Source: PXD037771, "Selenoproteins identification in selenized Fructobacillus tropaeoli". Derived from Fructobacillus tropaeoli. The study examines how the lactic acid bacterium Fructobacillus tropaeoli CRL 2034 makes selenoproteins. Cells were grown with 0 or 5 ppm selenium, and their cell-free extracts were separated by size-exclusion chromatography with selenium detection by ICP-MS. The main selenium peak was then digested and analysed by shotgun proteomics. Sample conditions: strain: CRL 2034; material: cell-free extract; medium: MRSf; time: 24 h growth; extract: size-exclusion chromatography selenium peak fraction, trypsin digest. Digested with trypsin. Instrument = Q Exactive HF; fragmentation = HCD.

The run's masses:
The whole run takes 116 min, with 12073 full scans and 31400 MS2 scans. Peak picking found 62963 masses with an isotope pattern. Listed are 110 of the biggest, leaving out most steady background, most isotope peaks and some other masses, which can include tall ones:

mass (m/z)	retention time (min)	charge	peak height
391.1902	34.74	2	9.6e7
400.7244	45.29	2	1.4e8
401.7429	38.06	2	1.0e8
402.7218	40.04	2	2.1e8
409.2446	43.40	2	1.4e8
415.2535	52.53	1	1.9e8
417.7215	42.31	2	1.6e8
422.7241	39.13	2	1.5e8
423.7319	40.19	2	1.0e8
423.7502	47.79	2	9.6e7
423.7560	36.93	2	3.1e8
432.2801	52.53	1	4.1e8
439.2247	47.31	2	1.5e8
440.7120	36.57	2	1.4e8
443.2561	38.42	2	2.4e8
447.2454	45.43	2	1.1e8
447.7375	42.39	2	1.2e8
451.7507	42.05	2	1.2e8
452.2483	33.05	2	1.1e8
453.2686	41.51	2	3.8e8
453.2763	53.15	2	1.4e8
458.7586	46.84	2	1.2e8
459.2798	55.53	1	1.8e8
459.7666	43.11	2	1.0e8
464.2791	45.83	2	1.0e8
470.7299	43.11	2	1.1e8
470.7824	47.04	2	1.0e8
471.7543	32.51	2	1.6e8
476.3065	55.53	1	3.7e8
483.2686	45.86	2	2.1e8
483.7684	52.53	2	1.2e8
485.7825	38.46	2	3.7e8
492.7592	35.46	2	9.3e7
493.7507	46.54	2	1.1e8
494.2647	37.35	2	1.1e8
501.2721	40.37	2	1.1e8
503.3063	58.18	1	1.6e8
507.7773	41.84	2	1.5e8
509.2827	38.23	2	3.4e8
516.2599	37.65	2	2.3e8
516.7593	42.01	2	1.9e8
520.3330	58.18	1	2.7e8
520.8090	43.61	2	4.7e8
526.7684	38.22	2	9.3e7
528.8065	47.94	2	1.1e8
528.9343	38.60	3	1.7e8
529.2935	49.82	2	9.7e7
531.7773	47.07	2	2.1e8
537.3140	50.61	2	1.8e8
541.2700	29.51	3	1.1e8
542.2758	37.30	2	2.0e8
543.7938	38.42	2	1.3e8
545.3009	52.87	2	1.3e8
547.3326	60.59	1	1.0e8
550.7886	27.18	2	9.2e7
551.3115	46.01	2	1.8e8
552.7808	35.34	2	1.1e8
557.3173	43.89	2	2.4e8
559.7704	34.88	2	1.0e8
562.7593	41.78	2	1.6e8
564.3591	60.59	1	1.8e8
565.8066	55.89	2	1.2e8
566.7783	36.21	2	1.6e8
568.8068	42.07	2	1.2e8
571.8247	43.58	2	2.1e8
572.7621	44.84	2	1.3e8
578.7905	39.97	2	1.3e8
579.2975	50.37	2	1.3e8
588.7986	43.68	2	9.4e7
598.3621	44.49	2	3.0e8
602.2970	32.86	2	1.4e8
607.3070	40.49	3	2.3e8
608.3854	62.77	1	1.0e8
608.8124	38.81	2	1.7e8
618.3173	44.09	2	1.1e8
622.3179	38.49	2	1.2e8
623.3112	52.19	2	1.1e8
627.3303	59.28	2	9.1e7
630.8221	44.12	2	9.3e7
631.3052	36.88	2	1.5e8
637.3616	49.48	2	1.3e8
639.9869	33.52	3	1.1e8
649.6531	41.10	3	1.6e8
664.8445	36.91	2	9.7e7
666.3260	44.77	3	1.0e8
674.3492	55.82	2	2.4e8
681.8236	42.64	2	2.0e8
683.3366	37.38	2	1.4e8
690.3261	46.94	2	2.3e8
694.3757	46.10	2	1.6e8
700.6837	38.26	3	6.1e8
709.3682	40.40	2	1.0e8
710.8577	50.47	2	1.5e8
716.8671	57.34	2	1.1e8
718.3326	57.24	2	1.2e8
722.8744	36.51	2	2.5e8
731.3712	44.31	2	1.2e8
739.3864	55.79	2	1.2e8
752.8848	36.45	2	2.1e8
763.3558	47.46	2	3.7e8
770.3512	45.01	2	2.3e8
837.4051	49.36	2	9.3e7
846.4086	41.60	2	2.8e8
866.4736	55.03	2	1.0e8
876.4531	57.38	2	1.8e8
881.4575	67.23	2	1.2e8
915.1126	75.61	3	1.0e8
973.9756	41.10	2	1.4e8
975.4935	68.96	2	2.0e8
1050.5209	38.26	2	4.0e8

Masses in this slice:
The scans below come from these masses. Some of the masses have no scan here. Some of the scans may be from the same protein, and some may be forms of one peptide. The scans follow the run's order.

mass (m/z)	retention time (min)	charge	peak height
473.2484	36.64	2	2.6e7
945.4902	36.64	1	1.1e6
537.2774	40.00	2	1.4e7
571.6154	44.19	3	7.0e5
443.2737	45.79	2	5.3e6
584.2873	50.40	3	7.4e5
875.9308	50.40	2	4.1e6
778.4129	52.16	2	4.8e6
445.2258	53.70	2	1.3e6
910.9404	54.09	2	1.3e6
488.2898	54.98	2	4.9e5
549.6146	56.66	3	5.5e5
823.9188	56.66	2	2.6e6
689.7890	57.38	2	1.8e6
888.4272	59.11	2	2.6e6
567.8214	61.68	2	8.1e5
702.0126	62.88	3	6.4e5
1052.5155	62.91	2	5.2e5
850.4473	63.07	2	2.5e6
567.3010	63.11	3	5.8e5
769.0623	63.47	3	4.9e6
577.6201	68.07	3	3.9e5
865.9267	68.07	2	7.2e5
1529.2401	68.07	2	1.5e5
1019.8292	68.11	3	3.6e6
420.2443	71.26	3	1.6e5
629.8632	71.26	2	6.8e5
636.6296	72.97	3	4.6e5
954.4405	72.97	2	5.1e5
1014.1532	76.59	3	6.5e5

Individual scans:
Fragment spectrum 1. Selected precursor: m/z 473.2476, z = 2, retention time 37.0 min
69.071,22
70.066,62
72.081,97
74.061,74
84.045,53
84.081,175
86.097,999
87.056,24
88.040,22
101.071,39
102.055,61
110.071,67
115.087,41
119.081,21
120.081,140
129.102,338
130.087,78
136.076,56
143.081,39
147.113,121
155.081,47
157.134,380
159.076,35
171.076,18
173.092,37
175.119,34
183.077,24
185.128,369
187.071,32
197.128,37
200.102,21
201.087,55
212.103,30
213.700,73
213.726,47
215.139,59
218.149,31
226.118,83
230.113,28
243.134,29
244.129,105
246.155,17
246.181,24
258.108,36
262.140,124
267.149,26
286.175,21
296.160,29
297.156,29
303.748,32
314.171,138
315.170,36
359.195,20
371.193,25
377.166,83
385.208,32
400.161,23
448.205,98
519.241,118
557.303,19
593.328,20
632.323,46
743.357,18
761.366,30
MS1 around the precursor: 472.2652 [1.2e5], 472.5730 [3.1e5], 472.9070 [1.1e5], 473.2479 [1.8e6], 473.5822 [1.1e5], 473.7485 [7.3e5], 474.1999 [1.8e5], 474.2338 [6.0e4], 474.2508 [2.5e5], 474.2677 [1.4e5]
Candidates, best first: {"LAELAADKD": 0.99}
From: Deoxyadenosine/deoxycytidine kinase (Dck) (FTRO_0080260, A0A3F3H149)
Labelled peaks: 262.14 (y2 +KD); 377.17 (y3 +D); 448.21 (y4 +A); 519.24 (y5 +A); 632.32 (y6 +L); 761.37 (y7 +E); 185.13 (b2 +LA); 314.17 (b3 +E); 244.13 (y2-H2O); 743.36 (y7-H2O); 296.16 (b3-H2O); 157.13 (a2); 286.18 (a3); 115.09 (int(AA-CO)); 143.08 (int(AA)); 159.08 (int(AD-CO)); 173.09 (int(AE-CO)); 183.08 (int(AE-H2O)); 187.07 (int(AD)); 201.09 (int(AE)); 215.14 (int(EL-CO)); 243.13 (int(EL)); 258.11 (int(AAD)); 371.19 (int(LAAD)); 385.21 (int(AELA)); 84.05 (immonium E-H2O); 84.08 (immonium K-NH3); 86.10 (immonium L/I); 88.04 (immonium D); 102.06 (immonium E)

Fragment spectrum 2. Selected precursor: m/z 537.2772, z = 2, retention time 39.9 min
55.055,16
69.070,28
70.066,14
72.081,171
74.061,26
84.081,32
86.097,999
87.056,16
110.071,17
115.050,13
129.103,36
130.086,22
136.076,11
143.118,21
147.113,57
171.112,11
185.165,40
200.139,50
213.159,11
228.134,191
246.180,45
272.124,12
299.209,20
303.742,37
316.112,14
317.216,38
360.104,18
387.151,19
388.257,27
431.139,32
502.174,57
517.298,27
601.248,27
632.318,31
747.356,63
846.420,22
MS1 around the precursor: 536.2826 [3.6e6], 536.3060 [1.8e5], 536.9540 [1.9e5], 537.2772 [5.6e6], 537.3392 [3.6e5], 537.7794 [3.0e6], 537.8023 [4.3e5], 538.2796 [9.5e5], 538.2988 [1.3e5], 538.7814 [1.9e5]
Candidates, best first: {"GGIVDDEAAVK": 0.99}
From: Phosphoglycerate dehydrogenase or related dehydrogenase (SerA) (R53137_KAKDMLNK_00279, A0ABN9YP68)
Labelled peaks: 147.11 (y1 +K); 246.18 (y2 +V); 317.22 (y3 +A); 388.26 (y4 +A); 517.30 (y5 +E); 632.32 (y6 +D); 747.36 (y7 +D); 846.42 (y8 +V); 115.05 (b2 +GG); 228.13 (b3 +I); 129.10 (y1-H2O); 130.09 (y1-NH3); 299.21 (y3-H2O); 87.06 (a2); 200.14 (a3); 143.12 (int(GI-CO)); 171.11 (int(GI)); 185.17 (int(IV-CO)); 213.16 (int(IV)); 272.12 (int(EAA)); 316.11 (int(DEA)); 360.10 (int(DDE)); 387.15 (int(DEAA)); 431.14 (int(DDEA)); 72.08 (immonium V); 84.08 (immonium K-NH3); 86.10 (immonium L/I)

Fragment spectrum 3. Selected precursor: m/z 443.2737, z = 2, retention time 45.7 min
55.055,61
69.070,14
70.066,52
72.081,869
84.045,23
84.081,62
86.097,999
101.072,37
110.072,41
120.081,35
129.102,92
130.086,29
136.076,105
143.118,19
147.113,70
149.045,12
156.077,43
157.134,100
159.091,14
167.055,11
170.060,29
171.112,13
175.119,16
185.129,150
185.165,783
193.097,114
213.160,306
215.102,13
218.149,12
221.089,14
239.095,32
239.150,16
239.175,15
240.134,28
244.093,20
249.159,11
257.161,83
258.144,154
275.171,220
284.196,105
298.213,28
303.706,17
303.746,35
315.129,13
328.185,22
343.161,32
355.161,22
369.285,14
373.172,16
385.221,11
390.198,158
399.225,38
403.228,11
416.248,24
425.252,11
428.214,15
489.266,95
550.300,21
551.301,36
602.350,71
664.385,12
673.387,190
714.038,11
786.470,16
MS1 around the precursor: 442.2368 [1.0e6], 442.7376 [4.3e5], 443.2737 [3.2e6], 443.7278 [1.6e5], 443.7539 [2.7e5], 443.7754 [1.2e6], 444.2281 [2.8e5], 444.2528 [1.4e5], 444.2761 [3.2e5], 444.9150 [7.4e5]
Candidates, best first: {"VLALVDQK": 0.99}
From: Deoxyadenosine/deoxycytidine kinase (Dck) (FTRO_0080260, A0A3F3H149)
Labelled peaks: 147.11 (y1 +K); 275.17 (y2 +Q); 390.20 (y3 +D); 489.27 (y4 +V); 602.35 (y5 +L); 673.39 (y6 +A); 786.47 (y7 +L); 213.16 (b2 +VL); 284.20 (b3 +A); 129.10 (y1-H2O); 130.09 (y1-NH3); 257.16 (y2-H2O); 258.14 (y2-NH3); 373.17 (y3-NH3); 385.22 (y7-NH3^2+); 185.17 (a2); 157.13 (int(LA-CO)); 185.13 (int(LA)); 215.10 (int(VD)); 244.09 (int(DQ)); 298.21 (int(LAL)); 328.19 (int(LVD)); 343.16 (int(VDQ)); 399.23 (int(ALVD)); 72.08 (immonium V); 84.05 (immonium Q-NH3); 84.08 (immonium K-NH3); 86.10 (immonium L/I); 101.07 (immonium Q)

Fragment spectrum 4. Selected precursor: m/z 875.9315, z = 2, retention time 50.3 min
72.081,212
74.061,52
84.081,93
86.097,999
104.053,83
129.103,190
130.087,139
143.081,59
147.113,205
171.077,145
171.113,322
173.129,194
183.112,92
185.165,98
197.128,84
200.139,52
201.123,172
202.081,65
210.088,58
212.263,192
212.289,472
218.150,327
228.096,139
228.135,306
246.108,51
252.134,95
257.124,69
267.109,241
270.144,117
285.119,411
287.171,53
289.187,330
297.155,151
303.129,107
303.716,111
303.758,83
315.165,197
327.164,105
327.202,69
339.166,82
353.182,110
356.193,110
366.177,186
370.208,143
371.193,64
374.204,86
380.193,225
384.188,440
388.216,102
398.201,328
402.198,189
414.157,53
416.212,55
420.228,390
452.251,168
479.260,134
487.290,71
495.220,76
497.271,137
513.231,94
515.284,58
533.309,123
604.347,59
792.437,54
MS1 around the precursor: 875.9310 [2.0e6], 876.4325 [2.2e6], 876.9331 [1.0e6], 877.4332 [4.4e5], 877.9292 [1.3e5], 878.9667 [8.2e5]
Candidates, best first: {"IGGSTVEAEDTSALMAAK": 0.99}
From: Phosphoglycerate dehydrogenase or related dehydrogenase (SerA) (R53137_KAKDMLNK_00279, A0ABN9YP68)
Labelled peaks: 147.11 (y1 +K); 218.15 (y2 +A); 289.19 (y3 +A); 420.23 (y4 +M); 533.31 (y5 +L); 604.35 (y6 +A); 792.44 (y8 +TS); 171.11 (b2 +IG); 228.14 (b3 +G); 315.17 (b4 +S); 416.21 (b5 +T); 515.28 (b6 +V); 129.10 (y1-H2O); 130.09 (y1-NH3); 201.12 (y2-NH3); 297.16 (b4-H2O); 398.20 (b5-H2O); 497.27 (b6-H2O); 200.14 (a3); 287.17 (a4); 388.22 (a5); 487.29 (a6); 143.08 (int(AA)); 202.08 (int(GGS)); 228.10 (int(GST-H2O)); 246.11 (int(GST)); 303.13 (int(GGST)); 72.08 (immonium V); 74.06 (immonium T); 84.08 (immonium K-NH3); 86.10 (immonium L/I); 104.05 (immonium M)

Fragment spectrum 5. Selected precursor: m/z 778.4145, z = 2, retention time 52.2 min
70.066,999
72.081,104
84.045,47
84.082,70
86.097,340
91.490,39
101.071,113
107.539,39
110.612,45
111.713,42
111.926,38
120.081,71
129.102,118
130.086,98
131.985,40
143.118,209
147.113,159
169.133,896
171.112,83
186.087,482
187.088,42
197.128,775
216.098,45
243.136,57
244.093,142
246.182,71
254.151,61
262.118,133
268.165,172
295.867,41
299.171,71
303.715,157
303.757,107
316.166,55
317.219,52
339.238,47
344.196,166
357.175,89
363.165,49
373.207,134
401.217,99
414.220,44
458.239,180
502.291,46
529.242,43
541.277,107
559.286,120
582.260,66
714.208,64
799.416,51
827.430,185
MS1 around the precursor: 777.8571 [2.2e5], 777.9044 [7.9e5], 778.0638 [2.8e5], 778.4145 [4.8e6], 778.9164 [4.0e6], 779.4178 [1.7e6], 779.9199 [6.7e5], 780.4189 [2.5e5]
Candidates, best first: {"GIPVFNTPGGNANAVK": 0.90}
From: Phosphoglycerate dehydrogenase or related dehydrogenase (SerA) (R53137_KAKDMLNK_00279, A0ABN9YP68)
Labelled peaks: 147.11 (y1 +K); 246.18 (y2 +V); 317.22 (y3 +A); 502.29 (y5 +AN); 827.43 (y9); 414.22 (y9^2+); 171.11 (b2 +GI); 268.17 (b3 +P); 129.10 (y1-H2O); 130.09 (y1-NH3); 143.12 (a2); 344.20 (int(PVF)); 363.17 (int(FNT)); 458.24 (int(PVFN)); 559.29 (int(PVFNT)); 70.07 (immonium P); 72.08 (immonium V); 84.08 (immonium K-NH3); 86.10 (immonium L/I); 120.08 (immonium F)

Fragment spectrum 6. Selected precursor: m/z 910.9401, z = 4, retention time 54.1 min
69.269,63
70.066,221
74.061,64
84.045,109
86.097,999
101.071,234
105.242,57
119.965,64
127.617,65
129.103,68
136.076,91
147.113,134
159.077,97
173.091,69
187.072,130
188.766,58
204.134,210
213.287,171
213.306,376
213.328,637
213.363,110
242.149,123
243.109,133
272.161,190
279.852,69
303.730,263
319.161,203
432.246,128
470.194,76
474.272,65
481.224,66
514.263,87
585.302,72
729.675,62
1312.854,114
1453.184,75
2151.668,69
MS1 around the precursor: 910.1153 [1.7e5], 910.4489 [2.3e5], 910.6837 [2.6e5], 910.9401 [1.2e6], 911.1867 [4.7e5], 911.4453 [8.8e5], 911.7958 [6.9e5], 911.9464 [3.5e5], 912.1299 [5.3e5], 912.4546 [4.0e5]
Candidates, best first: no reliable match

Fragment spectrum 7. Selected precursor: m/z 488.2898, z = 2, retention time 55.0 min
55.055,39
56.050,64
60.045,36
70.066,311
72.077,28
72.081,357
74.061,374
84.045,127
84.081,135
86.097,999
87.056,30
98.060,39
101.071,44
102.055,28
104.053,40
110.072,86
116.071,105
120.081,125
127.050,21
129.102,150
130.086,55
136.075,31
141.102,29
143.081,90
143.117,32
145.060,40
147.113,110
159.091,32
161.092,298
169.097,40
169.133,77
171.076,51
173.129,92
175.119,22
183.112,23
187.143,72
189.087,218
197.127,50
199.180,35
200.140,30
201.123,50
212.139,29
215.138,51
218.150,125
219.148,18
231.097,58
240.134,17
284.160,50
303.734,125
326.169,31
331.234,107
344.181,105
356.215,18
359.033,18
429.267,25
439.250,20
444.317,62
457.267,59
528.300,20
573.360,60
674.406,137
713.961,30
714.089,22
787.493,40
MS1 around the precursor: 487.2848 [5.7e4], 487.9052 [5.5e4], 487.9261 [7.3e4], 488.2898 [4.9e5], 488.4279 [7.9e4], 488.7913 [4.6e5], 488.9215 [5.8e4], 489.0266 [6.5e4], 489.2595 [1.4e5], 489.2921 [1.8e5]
Candidates, best first: {"TSLTEILAK": 0.99}
From: Deoxyadenosine/deoxycytidine kinase (Dck) (FTRO_0080260, A0A3F3H149)
Labelled peaks: 147.11 (y1 +K); 218.15 (y2 +A); 331.23 (y3 +L); 444.32 (y4 +I); 573.36 (y5 +E); 674.41 (y6 +T); 787.49 (y7 +L); 189.09 (b2 +TS); 129.10 (y1-H2O); 130.09 (y1-NH3); 200.14 (y2-H2O); 201.12 (y2-NH3); 171.08 (b2-H2O); 284.16 (b3-H2O); 74.06 (a1); 161.09 (a2); 187.14 (int(LT-CO)); 197.13 (int(LT-H2O)); 215.14 (int(LT)); 231.10 (int(TE)); 326.17 (int(LTE-H2O)); 344.18 (int(LTE)); 356.22 (int(EIL)); 457.27 (int(LTEI)); 60.05 (immonium S); 84.05 (immonium E-H2O); 84.08 (immonium K-NH3); 86.10 (immonium L/I); 102.06 (immonium E)

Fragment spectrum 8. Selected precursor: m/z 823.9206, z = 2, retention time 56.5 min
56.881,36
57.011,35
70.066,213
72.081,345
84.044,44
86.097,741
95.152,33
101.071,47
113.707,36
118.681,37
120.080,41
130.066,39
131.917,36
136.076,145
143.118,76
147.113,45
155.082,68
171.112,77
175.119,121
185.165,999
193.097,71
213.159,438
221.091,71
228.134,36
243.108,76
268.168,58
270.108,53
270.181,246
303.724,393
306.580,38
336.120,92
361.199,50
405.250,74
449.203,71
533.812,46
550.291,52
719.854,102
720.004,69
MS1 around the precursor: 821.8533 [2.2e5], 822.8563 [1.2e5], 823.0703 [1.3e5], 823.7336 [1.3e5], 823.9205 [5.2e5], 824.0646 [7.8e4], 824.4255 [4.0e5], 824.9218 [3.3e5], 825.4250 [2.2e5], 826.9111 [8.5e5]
Candidates, best first: {"VIGYDPGLNANTAWR": 0.90}
From: Phosphoglycerate dehydrogenase or related dehydrogenase (SerA) (R53137_KAKDMLNK_00279, A0ABN9YP68)
Labelled peaks: 175.12 (y1 +R); 361.20 (y2 +W); 550.29 (y10^2+); 213.16 (b2 +VI); 270.18 (b3 +G); 185.17 (a2); 143.12 (int(IG-CO)); 155.08 (int(PG)); 171.11 (int(IG)); 193.10 (int(GY-CO)); 221.09 (int(GY)); 228.13 (int(LN)); 268.17 (int(PGL)); 270.11 (int(DPG)); 336.12 (int(GYD)); 449.20 (int(IGYD)); 70.07 (immonium P); 72.08 (immonium V); 86.10 (immonium L/I); 136.08 (immonium Y)

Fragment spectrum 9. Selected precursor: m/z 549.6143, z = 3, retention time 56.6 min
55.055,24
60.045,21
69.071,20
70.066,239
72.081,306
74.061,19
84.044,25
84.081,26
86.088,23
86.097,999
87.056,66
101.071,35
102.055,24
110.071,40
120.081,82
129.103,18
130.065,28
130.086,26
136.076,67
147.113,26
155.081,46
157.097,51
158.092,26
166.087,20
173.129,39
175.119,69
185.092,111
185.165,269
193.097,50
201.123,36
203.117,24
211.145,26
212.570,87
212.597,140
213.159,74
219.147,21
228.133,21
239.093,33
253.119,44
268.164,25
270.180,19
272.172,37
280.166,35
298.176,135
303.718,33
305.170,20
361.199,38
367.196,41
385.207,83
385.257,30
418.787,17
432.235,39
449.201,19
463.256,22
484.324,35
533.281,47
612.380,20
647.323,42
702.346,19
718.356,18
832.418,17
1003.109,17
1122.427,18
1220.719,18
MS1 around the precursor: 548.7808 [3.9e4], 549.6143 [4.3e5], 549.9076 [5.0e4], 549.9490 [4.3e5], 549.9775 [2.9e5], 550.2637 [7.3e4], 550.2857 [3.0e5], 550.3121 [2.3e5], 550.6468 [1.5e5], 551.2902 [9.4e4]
Same neutral mass as scan 8, in a different charge state and at about the same time. Recurring here: scan 8's b2, b3, y1 and y2.
Candidates, best first: {"VIGYDPGLNANTAWR": 0.98}
From: Phosphoglycerate dehydrogenase or related dehydrogenase (SerA) (R53137_KAKDMLNK_00279, A0ABN9YP68)
Labelled peaks: 175.12 (y1 +R); 361.20 (y2 +W); 432.24 (y3 +A); 533.28 (y4 +T); 647.32 (y5 +N); 718.36 (y6 +A); 832.42 (y7 +N); 213.16 (b2 +VI); 270.18 (b3 +G); 702.35 (b7); 158.09 (y1-NH3); 185.17 (a2); 155.08 (int(PG)); 228.13 (int(LN)); 268.16 (int(PGL)); 449.20 (int(IGYD)); 70.07 (immonium P); 72.08 (immonium V); 74.06 (immonium T); 86.10 (immonium L/I); 87.06 (immonium N); 136.08 (immonium Y)

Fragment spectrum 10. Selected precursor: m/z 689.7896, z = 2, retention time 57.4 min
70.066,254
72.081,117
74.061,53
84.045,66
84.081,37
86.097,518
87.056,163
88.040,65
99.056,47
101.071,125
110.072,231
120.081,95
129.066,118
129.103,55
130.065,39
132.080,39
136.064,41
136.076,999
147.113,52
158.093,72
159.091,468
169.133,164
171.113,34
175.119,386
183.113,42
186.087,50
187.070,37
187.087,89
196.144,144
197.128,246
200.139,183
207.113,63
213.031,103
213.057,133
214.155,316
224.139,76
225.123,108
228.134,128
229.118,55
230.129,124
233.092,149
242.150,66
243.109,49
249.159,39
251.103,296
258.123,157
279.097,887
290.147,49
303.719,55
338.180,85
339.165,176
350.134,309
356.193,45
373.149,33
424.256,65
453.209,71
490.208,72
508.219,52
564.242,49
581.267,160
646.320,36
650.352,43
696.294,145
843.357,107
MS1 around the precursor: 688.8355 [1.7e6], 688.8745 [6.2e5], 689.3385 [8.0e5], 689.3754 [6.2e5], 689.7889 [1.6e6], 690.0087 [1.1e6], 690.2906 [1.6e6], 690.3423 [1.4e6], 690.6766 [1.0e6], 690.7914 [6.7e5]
Candidates, best first: {"YDAWFDQYDR": 0.99}
From: Deoxyadenosine/deoxycytidine kinase (Dck) (FTRO_0080260, A0A3F3H149)
Labelled peaks: 175.12 (y1 +R); 290.15 (y2 +D); 453.21 (y3 +Y); 581.27 (y4 +Q); 696.29 (y5 +D); 843.36 (y6 +F); 279.10 (b2 +YD); 350.13 (b3 +A); 158.09 (y1-NH3); 564.24 (y4-NH3); 251.10 (a2); 187.07 (int(DA)); 230.13 (int(AW-CO)); 258.12 (int(AW)); 373.15 (int(DAW)); 84.05 (immonium Q-NH3); 88.04 (immonium D); 101.07 (immonium Q); 120.08 (immonium F); 136.08 (immonium Y); 159.09 (immonium W)

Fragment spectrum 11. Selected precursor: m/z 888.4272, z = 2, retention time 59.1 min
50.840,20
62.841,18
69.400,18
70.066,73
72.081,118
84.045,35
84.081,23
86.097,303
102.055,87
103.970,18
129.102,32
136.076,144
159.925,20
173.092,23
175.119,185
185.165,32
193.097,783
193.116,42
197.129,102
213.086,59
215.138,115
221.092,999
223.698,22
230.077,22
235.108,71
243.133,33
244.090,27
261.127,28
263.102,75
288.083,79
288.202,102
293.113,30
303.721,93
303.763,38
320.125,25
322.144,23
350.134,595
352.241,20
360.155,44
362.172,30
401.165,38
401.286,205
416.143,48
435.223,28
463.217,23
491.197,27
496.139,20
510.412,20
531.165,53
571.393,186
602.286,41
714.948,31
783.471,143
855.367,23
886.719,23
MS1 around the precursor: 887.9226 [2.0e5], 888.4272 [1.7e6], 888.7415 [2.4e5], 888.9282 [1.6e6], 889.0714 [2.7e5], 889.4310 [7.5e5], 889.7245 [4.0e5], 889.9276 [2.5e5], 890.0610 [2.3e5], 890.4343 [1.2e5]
Candidates, best first: {"GYEIN[+0.9840]GDQDPDGILLR": 0.85}
From: Phosphoglycerate dehydrogenase or related dehydrogenase (SerA) (R53137_KAKDMLNK_00279, A0ABN9YP68)
Labelled peaks: 175.12 (y1 +R); 288.20 (y2 +L); 401.29 (y3 +L); 571.39 (y5 +GI); 783.47 (y7 +PD); 221.09 (b2 +GY); 350.13 (b3 +E); 463.22 (b4 +I); 193.10 (a2); 322.14 (a3); 435.22 (a4); 213.09 (int(DP)); 215.14 (int(EI-CO)); 243.13 (int(EI)); 244.09 (int(DQ)); 288.08 (int(N[+0.9840]GD)); 293.11 (int(YE)); 401.17 (int(IN[+0.9840]GD)); 416.14 (int(N[+0.9840]GDQ)); 70.07 (immonium P); 84.05 (immonium E-H2O); 86.10 (immonium L/I); 102.06 (immonium E); 136.08 (immonium Y)

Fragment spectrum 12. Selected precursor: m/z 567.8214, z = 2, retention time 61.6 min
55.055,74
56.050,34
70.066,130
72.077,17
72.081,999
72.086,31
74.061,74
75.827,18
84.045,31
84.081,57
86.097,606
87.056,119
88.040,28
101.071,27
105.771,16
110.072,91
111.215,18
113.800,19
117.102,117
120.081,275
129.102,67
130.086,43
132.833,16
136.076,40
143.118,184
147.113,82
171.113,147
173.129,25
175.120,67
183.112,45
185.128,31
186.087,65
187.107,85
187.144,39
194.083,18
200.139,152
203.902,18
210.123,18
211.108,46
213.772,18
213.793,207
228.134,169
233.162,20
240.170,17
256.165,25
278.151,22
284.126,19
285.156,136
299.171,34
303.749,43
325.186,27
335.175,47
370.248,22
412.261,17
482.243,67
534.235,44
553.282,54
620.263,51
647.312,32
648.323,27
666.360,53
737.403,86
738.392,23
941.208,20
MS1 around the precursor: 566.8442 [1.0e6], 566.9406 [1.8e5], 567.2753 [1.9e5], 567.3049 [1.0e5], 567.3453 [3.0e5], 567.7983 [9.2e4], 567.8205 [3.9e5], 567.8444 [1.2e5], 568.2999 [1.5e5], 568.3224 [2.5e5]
Candidates, best first: {"VANIALAFGMK": 0.99}
From: Phosphoglycerate dehydrogenase or related dehydrogenase (SerA) (R53137_KAKDMLNK_00279, A0ABN9YP68)
Labelled peaks: 147.11 (y1 +K); 278.15 (y2 +M); 335.18 (y3 +G); 482.24 (y4 +F); 553.28 (y5 +A); 666.36 (y6 +L); 737.40 (y7 +A); 171.11 (b2 +VA); 285.16 (b3 +N); 129.10 (y1-H2O); 130.09 (y1-NH3); 143.12 (a2); 185.13 (int(IA)); 186.09 (int(AN)); 200.14 (int(NI-CO)); 228.13 (int(NI)); 256.17 (int(ALA)); 299.17 (int(ANI)); 72.08 (immonium V); 84.08 (immonium K-NH3); 86.10 (immonium L/I); 87.06 (immonium N); 120.08 (immonium F)

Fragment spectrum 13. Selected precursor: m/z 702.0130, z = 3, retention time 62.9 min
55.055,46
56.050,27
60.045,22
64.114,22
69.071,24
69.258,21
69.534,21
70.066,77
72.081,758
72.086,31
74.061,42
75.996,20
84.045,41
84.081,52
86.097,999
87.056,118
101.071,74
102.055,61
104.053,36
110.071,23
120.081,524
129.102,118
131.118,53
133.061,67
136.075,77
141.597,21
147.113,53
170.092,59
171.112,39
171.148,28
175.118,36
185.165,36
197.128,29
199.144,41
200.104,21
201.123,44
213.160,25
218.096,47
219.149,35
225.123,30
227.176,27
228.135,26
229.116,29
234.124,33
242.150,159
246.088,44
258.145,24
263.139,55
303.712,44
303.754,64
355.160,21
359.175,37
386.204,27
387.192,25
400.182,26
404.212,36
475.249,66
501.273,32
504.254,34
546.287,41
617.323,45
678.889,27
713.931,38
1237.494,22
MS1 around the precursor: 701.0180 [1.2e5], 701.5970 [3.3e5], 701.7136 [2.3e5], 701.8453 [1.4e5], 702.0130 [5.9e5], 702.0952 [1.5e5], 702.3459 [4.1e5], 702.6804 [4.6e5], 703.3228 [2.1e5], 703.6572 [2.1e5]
Candidates, best first: {"LQINGDELNFVEDAAAQEK": 0.90}
From: Deoxyadenosine/deoxycytidine kinase (Dck) (FTRO_0080260, A0A3F3H149)
Labelled peaks: 147.11 (y1 +K); 74.06 (y1^2+); 404.21 (y3 +QE); 475.25 (y4 +A); 546.29 (y5 +A); 617.32 (y6 +A); 242.15 (b2 +LQ); 129.10 (y1-H2O); 258.15 (y2-H2O); 386.20 (y3-H2O); 225.12 (b2-NH3); 200.10 (int(AQ)); 201.12 (int(VE-CO)); 228.14 (int(IN)); 229.12 (int(VE)); 400.18 (int(INGD)); 72.08 (immonium V); 84.05 (immonium E-H2O); 84.08 (immonium K-NH3); 86.10 (immonium L/I); 87.06 (immonium N); 101.07 (immonium Q); 102.06 (immonium E); 120.08 (immonium F)

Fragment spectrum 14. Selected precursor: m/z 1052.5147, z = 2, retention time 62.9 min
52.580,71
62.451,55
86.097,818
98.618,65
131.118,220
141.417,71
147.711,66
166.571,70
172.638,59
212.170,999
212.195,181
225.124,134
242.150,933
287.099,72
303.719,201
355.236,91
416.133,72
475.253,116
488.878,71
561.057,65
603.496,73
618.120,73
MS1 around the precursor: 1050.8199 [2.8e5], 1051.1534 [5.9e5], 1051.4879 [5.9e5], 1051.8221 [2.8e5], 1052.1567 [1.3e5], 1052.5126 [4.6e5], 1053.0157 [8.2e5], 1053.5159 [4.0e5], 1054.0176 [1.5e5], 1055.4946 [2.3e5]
Candidates, best first: {"LQINGDELNFVEDAAAQEK": 0.60}
From: Deoxyadenosine/deoxycytidine kinase (Dck) (FTRO_0080260, A0A3F3H149), if the peptide is right
Labelled peaks: 475.25 (y4); 242.15 (b2 +LQ); 355.24 (b3 +I); 225.12 (b2-NH3); 287.10 (int(NGD)); 86.10 (immonium L/I)

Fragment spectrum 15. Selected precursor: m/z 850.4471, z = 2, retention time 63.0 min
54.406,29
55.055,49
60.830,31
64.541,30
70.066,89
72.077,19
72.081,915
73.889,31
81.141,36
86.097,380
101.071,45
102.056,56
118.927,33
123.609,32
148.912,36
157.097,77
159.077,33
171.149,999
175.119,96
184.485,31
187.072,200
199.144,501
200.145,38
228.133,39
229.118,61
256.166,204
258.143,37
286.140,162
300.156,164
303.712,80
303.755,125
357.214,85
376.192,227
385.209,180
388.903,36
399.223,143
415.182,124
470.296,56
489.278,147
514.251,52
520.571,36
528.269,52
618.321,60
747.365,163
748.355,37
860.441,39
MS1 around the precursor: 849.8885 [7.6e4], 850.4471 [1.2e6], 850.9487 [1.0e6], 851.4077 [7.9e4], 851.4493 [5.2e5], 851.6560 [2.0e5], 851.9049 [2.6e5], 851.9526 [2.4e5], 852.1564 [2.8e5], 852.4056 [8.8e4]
Candidates, best first: {"VVGELDLNIEELSNR": 0.99}
From: Phosphoglycerate dehydrogenase or related dehydrogenase (SerA) (R53137_KAKDMLNK_00279, A0ABN9YP68)
Labelled peaks: 175.12 (y1 +R); 376.19 (y3 +SN); 489.28 (y4 +L); 618.32 (y5 +E); 747.37 (y6 +E); 860.44 (y7 +I); 199.14 (b2 +VV); 256.17 (b3 +G); 385.21 (b4 +E); 171.15 (a2); 357.21 (a4); 157.10 (int(VG)); 159.08 (int(GE-CO)); 187.07 (int(GE)); 228.13 (int(LN)); 229.12 (int(LD)); 286.14 (int(VGE)); 300.16 (int(GEL)); 399.22 (int(VGEL)); 415.18 (int(GELD)); 72.08 (immonium V); 86.10 (immonium L/I); 102.06 (immonium E)

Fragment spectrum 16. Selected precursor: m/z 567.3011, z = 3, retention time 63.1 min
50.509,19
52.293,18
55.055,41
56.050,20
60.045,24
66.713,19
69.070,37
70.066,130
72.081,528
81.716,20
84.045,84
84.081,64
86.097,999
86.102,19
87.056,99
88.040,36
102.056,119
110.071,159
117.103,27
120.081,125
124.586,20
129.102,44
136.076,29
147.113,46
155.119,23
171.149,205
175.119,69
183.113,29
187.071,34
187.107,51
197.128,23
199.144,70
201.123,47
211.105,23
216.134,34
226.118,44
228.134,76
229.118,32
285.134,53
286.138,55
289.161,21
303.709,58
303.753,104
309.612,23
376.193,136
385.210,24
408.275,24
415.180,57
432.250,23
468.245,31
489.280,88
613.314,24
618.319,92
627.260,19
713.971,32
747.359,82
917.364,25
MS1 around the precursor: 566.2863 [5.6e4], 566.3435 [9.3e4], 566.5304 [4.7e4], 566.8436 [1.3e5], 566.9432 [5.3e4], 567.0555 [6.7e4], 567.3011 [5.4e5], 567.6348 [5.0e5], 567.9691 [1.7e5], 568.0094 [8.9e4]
The same neutral mass as scan 15, at another charge and at about the same time. Shared peaks include scan 15's b2, b4, y1, y3, y4, y5 and y6.
Candidates, best first: {"VVGELDLNIEELSNR": 0.99}
From: Phosphoglycerate dehydrogenase or related dehydrogenase (SerA) (R53137_KAKDMLNK_00279, A0ABN9YP68)
Labelled peaks: 175.12 (y1 +R); 289.16 (y2 +N); 376.19 (y3 +S); 489.28 (y4 +L); 618.32 (y5 +E); 747.36 (y6 +E); 199.14 (b2 +VV); 385.21 (b4 +GE); 613.31 (b6 +LD); 171.15 (a2); 183.11 (int(LS-H2O)); 187.07 (int(GE)); 201.12 (int(LS)); 228.13 (int(LN)); 229.12 (int(LD)); 286.14 (int(VGE)); 415.18 (int(GELD)); 60.05 (immonium S); 72.08 (immonium V); 84.05 (immonium E-H2O); 86.10 (immonium L/I); 87.06 (immonium N); 88.04 (immonium D); 102.06 (immonium E)

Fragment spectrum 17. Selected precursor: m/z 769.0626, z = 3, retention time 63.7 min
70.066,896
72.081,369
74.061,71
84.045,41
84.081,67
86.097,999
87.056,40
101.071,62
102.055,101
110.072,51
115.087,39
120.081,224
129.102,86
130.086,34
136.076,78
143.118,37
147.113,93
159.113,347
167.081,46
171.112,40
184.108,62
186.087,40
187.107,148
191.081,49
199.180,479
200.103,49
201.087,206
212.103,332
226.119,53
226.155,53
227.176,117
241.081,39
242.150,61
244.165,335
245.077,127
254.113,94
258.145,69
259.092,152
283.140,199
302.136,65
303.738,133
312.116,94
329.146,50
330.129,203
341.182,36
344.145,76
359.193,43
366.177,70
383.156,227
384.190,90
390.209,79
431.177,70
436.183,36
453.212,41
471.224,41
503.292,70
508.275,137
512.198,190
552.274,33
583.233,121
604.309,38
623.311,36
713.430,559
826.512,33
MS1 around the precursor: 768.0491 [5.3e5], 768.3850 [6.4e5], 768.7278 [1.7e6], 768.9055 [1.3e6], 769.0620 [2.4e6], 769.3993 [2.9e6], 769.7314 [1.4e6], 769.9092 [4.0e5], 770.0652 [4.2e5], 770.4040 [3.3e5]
Candidates, best first: {"SVDEVLQQSDFVTVHIPYTK": 0.90}
From: Phosphoglycerate dehydrogenase or related dehydrogenase (SerA) (R53137_KAKDMLNK_00279, A0ABN9YP68)
Labelled peaks: 147.11 (y1 +K); 74.06 (y1^2+); 508.28 (y4 +PYT); 187.11 (b2 +SV); 302.14 (b3 +D); 431.18 (b4 +E); 129.10 (y1-H2O); 130.09 (y1-NH3); 159.11 (a2); 344.15 (int(VDE)); 70.07 (immonium P); 72.08 (immonium V); 84.05 (immonium E-H2O); 84.08 (immonium K-NH3); 86.10 (immonium L/I); 101.07 (immonium Q); 102.06 (immonium E); 110.07 (immonium H); 120.08 (immonium F); 136.08 (immonium Y)

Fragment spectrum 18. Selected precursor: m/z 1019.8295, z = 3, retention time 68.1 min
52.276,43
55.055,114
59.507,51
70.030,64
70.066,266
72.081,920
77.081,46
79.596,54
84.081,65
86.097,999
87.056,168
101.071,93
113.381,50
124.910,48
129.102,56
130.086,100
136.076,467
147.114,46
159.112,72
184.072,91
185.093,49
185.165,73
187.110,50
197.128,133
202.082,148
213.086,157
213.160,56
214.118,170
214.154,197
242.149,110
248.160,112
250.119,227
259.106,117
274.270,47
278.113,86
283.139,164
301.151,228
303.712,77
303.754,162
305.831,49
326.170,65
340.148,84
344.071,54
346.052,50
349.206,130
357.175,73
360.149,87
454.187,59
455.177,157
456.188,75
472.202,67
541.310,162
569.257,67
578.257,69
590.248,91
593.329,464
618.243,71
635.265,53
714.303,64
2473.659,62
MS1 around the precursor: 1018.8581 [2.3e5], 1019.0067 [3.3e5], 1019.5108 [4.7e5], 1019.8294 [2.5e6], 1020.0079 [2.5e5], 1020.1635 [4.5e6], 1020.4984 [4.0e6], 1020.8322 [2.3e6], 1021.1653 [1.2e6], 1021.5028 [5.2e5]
Candidates, best first: {"QLDDYLTSGNIVNSVNYPDINEPFTTK": 0.90}
From: Phosphoglycerate dehydrogenase or related dehydrogenase (SerA) (R53137_KAKDMLNK_00279, A0ABN9YP68)
Labelled peaks: 147.11 (y1 +K); 248.16 (y2 +T); 349.21 (y3 +T); 593.33 (y5 +PF); 242.15 (b2 +QL); 357.18 (b3 +D); 472.20 (b4 +D); 635.27 (b5 +Y); 129.10 (y1-H2O); 130.09 (y1-NH3); 340.15 (b3-NH3); 454.19 (b4-H2O); 455.18 (b4-NH3); 618.24 (b5-NH3); 101.07 (a1); 214.15 (a2); 184.07 (int(NS-H2O)); 185.09 (int(PD-CO)); 185.17 (int(IV-CO)); 202.08 (int(NS)); 213.09 (int(PD)); 213.16 (int(IV)); 214.12 (int(VN)); 250.12 (int(NY-CO)); 278.11 (int(NY)); 283.14 (int(VNS-H2O)); 301.15 (int(VNS)); 326.17 (int(PDI)); 360.15 (int(TSGN)); 569.26 (int(PDINE)); 70.07 (immonium P); 72.08 (immonium V); 84.08 (immonium K-NH3); 86.10 (immonium L/I); 87.06 (immonium N); 136.08 (immonium Y)

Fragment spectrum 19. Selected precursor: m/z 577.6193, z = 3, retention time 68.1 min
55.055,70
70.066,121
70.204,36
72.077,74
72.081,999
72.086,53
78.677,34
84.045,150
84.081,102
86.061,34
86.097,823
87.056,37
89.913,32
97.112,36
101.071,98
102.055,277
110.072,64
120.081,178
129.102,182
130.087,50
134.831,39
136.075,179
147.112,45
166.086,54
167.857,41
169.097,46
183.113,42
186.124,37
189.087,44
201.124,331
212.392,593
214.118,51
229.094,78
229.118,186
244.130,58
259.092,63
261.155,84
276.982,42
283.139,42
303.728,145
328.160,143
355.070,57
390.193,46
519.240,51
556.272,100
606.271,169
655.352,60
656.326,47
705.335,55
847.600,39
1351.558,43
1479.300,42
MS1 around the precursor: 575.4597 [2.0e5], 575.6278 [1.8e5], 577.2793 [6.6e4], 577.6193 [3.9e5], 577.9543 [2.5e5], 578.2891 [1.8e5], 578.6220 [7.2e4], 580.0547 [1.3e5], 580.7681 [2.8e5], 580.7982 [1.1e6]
Candidates, best first: {"DLVNNVLEEVSEENK": 0.99}
From: Deoxyadenosine/deoxycytidine kinase (Dck) (FTRO_0080260, A0A3F3H149)
Labelled peaks: 147.11 (y1 +K); 261.16 (y2 +N); 519.24 (y4 +EE); 606.27 (y5 +S); 705.34 (y6 +V); 229.12 (b2 +DL); 556.27 (b5 +VNN); 129.10 (y1-H2O); 130.09 (y1-NH3); 244.13 (y2-NH3); 201.12 (a2); 186.12 (int(VN-CO)); 214.12 (int(VN)); 229.09 (int(NN)); 259.09 (int(EE)); 328.16 (int(VNN)); 72.08 (immonium V); 84.05 (immonium E-H2O); 84.08 (immonium K-NH3); 86.10 (immonium L/I); 87.06 (immonium N); 102.06 (immonium E)

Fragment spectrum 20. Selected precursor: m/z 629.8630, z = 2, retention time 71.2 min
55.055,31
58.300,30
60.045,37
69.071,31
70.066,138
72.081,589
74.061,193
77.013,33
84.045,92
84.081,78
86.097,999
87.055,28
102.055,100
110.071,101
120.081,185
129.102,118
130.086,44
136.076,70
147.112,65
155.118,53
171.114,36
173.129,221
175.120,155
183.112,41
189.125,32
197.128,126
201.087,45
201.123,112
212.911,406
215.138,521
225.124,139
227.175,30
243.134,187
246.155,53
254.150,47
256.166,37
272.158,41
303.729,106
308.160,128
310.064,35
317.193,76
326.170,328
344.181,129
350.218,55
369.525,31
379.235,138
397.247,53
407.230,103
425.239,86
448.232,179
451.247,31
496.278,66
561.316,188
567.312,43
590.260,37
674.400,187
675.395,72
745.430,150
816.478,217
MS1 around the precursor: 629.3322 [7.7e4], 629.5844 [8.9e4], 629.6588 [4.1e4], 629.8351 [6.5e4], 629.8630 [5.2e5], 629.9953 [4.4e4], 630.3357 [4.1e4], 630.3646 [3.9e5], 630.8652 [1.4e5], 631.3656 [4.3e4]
Candidates, best first: {"ELTVAALIMAAR": 0.99}
From: Phosphoglycerate dehydrogenase or related dehydrogenase (SerA) (R53137_KAKDMLNK_00279, A0ABN9YP68)
Labelled peaks: 175.12 (y1 +R); 246.16 (y2 +A); 317.19 (y3 +A); 448.23 (y4 +M); 561.32 (y5 +I); 674.40 (y6 +L); 745.43 (y7 +A); 816.48 (y8 +A); 243.13 (b2 +EL); 344.18 (b3 +T); 225.12 (b2-H2O); 326.17 (b3-H2O); 425.24 (b4-H2O); 496.28 (b5-H2O); 567.31 (b6-H2O); 102.06 (a1); 215.14 (a2); 171.11 (int(VA)); 173.13 (int(TV-CO)); 183.11 (int(TV-H2O)); 201.12 (int(TV)); 227.18 (int(LI)); 254.15 (int(TVA-H2O)); 256.17 (int(AAL)); 272.16 (int(TVA)); 72.08 (immonium V); 74.06 (immonium T); 84.05 (immonium E-H2O); 86.10 (immonium L/I)

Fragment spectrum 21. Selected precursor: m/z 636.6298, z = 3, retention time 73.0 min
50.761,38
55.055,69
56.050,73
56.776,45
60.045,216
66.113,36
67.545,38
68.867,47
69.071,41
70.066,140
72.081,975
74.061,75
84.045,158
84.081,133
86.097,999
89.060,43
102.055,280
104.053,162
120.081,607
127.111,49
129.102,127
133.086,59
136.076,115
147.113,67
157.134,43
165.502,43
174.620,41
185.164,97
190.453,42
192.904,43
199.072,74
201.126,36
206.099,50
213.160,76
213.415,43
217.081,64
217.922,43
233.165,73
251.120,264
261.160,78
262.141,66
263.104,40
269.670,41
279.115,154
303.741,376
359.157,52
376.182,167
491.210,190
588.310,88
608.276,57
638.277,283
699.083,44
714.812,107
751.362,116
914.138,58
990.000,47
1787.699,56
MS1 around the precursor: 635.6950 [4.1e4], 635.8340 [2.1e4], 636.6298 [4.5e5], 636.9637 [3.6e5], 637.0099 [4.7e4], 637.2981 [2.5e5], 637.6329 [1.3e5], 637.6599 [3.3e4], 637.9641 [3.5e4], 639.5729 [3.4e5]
Candidates, best first: {"MFITDFSSEVLFDNDK": 0.99}
From: Phosphoglycerate dehydrogenase or related dehydrogenase (SerA) (R53137_KAKDMLNK_00279, A0ABN9YP68)
Labelled peaks: 147.11 (y1 +K); 74.06 (y1^2+); 262.14 (y2 +D); 376.18 (y3 +N); 491.21 (y4 +D); 638.28 (y5 +F); 751.36 (y6 +L); 279.12 (b2 +MF); 608.28 (b5 +ITD); 129.10 (y1-H2O); 359.16 (y3-NH3); 251.12 (a2); 185.16 (int(VL-CO)); 199.07 (int(TD-H2O)); 213.16 (int(VL)); 217.08 (int(TD)); 233.17 (int(FI-CO)); 261.16 (int(FI)); 263.10 (int(DF)); 60.05 (immonium S); 72.08 (immonium V); 84.05 (immonium E-H2O); 84.08 (immonium K-NH3); 86.10 (immonium L/I); 102.06 (immonium E); 104.05 (immonium M); 120.08 (immonium F)

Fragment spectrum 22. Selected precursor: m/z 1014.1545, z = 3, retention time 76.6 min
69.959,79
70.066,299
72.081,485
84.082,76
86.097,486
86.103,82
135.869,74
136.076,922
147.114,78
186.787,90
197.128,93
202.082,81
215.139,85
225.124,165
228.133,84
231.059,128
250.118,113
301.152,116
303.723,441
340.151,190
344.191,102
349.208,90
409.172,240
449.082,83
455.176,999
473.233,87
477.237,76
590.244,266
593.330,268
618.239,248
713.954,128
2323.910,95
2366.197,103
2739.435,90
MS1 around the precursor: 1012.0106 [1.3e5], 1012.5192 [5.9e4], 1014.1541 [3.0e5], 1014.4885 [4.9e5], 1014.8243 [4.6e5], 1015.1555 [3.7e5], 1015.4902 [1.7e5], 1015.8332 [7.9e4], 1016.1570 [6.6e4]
Relative to scan 18, this peptide measures about 17.03 Da lighter. Shared peaks include that scan's y1, y3 and y5. Moved by the same mass: that scan's b2 to 225.12, b3 to 340.15, b4 to 455.18, b5 to 618.24.
Candidates, best first: {"[-17.0265]-QLDDYLTSGNIVNSVNYPDINEPFTTK": 0.90}
From: Phosphoglycerate dehydrogenase or related dehydrogenase (SerA) (R53137_KAKDMLNK_00279, A0ABN9YP68)
Labelled peaks: 147.11 (y1 +K); 349.21 (y3 +TT); 593.33 (y5 +PF); 225.12 (b2 +[-17.0265]-QL); 340.15 (b3 +D); 455.18 (b4 +D); 618.24 (b5 +Y); 197.13 (a2); 590.24 (a5); 202.08 (int(NS)); 215.14 (int(LT)); 228.13 (int(NI)); 231.06 (int(DD)); 301.15 (int(VNS)); 70.07 (immonium P); 72.08 (immonium V); 84.08 (immonium K-NH3); 86.10 (immonium L/I); 136.08 (immonium Y)

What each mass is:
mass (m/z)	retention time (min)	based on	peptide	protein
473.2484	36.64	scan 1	LAELAADKD	Deoxyadenosine/deoxycytidine kinase (Dck) (A0A3F3H149)
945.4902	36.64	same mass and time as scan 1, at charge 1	LAELAADKD	Deoxyadenosine/deoxycytidine kinase (Dck) (A0A3F3H149)
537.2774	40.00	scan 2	GGIVDDEAAVK	Phosphoglycerate dehydrogenase or related dehydrogenase (SerA) (A0ABN9YP68)
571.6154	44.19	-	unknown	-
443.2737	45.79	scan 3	VLALVDQK	Deoxyadenosine/deoxycytidine kinase (Dck) (A0A3F3H149)
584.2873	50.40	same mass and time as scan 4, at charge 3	IGGSTVEAEDTSALMAAK	Phosphoglycerate dehydrogenase or related dehydrogenase (SerA) (A0ABN9YP68)
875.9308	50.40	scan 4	IGGSTVEAEDTSALMAAK	Phosphoglycerate dehydrogenase or related dehydrogenase (SerA) (A0ABN9YP68)
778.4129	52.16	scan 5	GIPVFNTPGGNANAVK	Phosphoglycerate dehydrogenase or related dehydrogenase (SerA) (A0ABN9YP68)
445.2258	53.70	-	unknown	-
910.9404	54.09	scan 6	unknown	-
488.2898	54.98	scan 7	TSLTEILAK	Deoxyadenosine/deoxycytidine kinase (Dck) (A0A3F3H149)
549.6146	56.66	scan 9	VIGYDPGLNANTAWR	Phosphoglycerate dehydrogenase or related dehydrogenase (SerA) (A0ABN9YP68)
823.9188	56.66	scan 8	VIGYDPGLNANTAWR	Phosphoglycerate dehydrogenase or related dehydrogenase (SerA) (A0ABN9YP68)
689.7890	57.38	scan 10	YDAWFDQYDR	Deoxyadenosine/deoxycytidine kinase (Dck) (A0A3F3H149)
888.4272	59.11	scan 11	GYEIN[+0.9840]GDQDPDGILLR	Phosphoglycerate dehydrogenase or related dehydrogenase (SerA) (A0ABN9YP68)
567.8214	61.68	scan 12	VANIALAFGMK	Phosphoglycerate dehydrogenase or related dehydrogenase (SerA) (A0ABN9YP68)
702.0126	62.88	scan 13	LQINGDELNFVEDAAAQEK	Deoxyadenosine/deoxycytidine kinase (Dck) (A0A3F3H149)
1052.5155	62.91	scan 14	LQINGDELNFVEDAAAQEK (uncertain)	Deoxyadenosine/deoxycytidine kinase (Dck) (A0A3F3H149), if the peptide is right
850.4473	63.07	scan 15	VVGELDLNIEELSNR	Phosphoglycerate dehydrogenase or related dehydrogenase (SerA) (A0ABN9YP68)
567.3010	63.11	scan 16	VVGELDLNIEELSNR	Phosphoglycerate dehydrogenase or related dehydrogenase (SerA) (A0ABN9YP68)
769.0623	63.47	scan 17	SVDEVLQQSDFVTVHIPYTK	Phosphoglycerate dehydrogenase or related dehydrogenase (SerA) (A0ABN9YP68)
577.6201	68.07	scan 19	DLVNNVLEEVSEENK	Deoxyadenosine/deoxycytidine kinase (Dck) (A0A3F3H149)
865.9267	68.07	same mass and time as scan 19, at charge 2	DLVNNVLEEVSEENK	Deoxyadenosine/deoxycytidine kinase (Dck) (A0A3F3H149)
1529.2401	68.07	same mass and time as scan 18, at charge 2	QLDDYLTSGNIVNSVNYPDINEPFTTK	Phosphoglycerate dehydrogenase or related dehydrogenase (SerA) (A0ABN9YP68)
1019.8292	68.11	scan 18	QLDDYLTSGNIVNSVNYPDINEPFTTK	Phosphoglycerate dehydrogenase or related dehydrogenase (SerA) (A0ABN9YP68)
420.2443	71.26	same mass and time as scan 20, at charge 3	ELTVAALIMAAR	Phosphoglycerate dehydrogenase or related dehydrogenase (SerA) (A0ABN9YP68)
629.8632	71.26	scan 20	ELTVAALIMAAR	Phosphoglycerate dehydrogenase or related dehydrogenase (SerA) (A0ABN9YP68)
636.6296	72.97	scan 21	MFITDFSSEVLFDNDK	Phosphoglycerate dehydrogenase or related dehydrogenase (SerA) (A0ABN9YP68)
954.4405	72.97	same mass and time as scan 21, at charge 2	MFITDFSSEVLFDNDK	Phosphoglycerate dehydrogenase or related dehydrogenase (SerA) (A0ABN9YP68)
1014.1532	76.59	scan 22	[-17.0265]-QLDDYLTSGNIVNSVNYPDINEPFTTK	Phosphoglycerate dehydrogenase or related dehydrogenase (SerA) (A0ABN9YP68)

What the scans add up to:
- Scans 1, 3, 7, 10, 13 and 19: 6 peptides of Deoxyadenosine/deoxycytidine kinase (Dck) (FTRO_0080260, A0A3F3H149). These scans cover residues 13-21, 105-119, 167-176 and 180-215 of its 215 residues. Scan 14 may belong here too.
- Scans 2, 4, 5, 8, 9, 11, 12, 15, 16, 17, 18, 20, 21 and 22: 11 peptides of Phosphoglycerate dehydrogenase or related dehydrogenase (SerA) (R53137_KAKDMLNK_00279, A0ABN9YP68). These scans cover residues 21-36, 71-98, 148-173, 183-202, 228-238, 247-262, 269-313 and 333-347 of its 390 residues.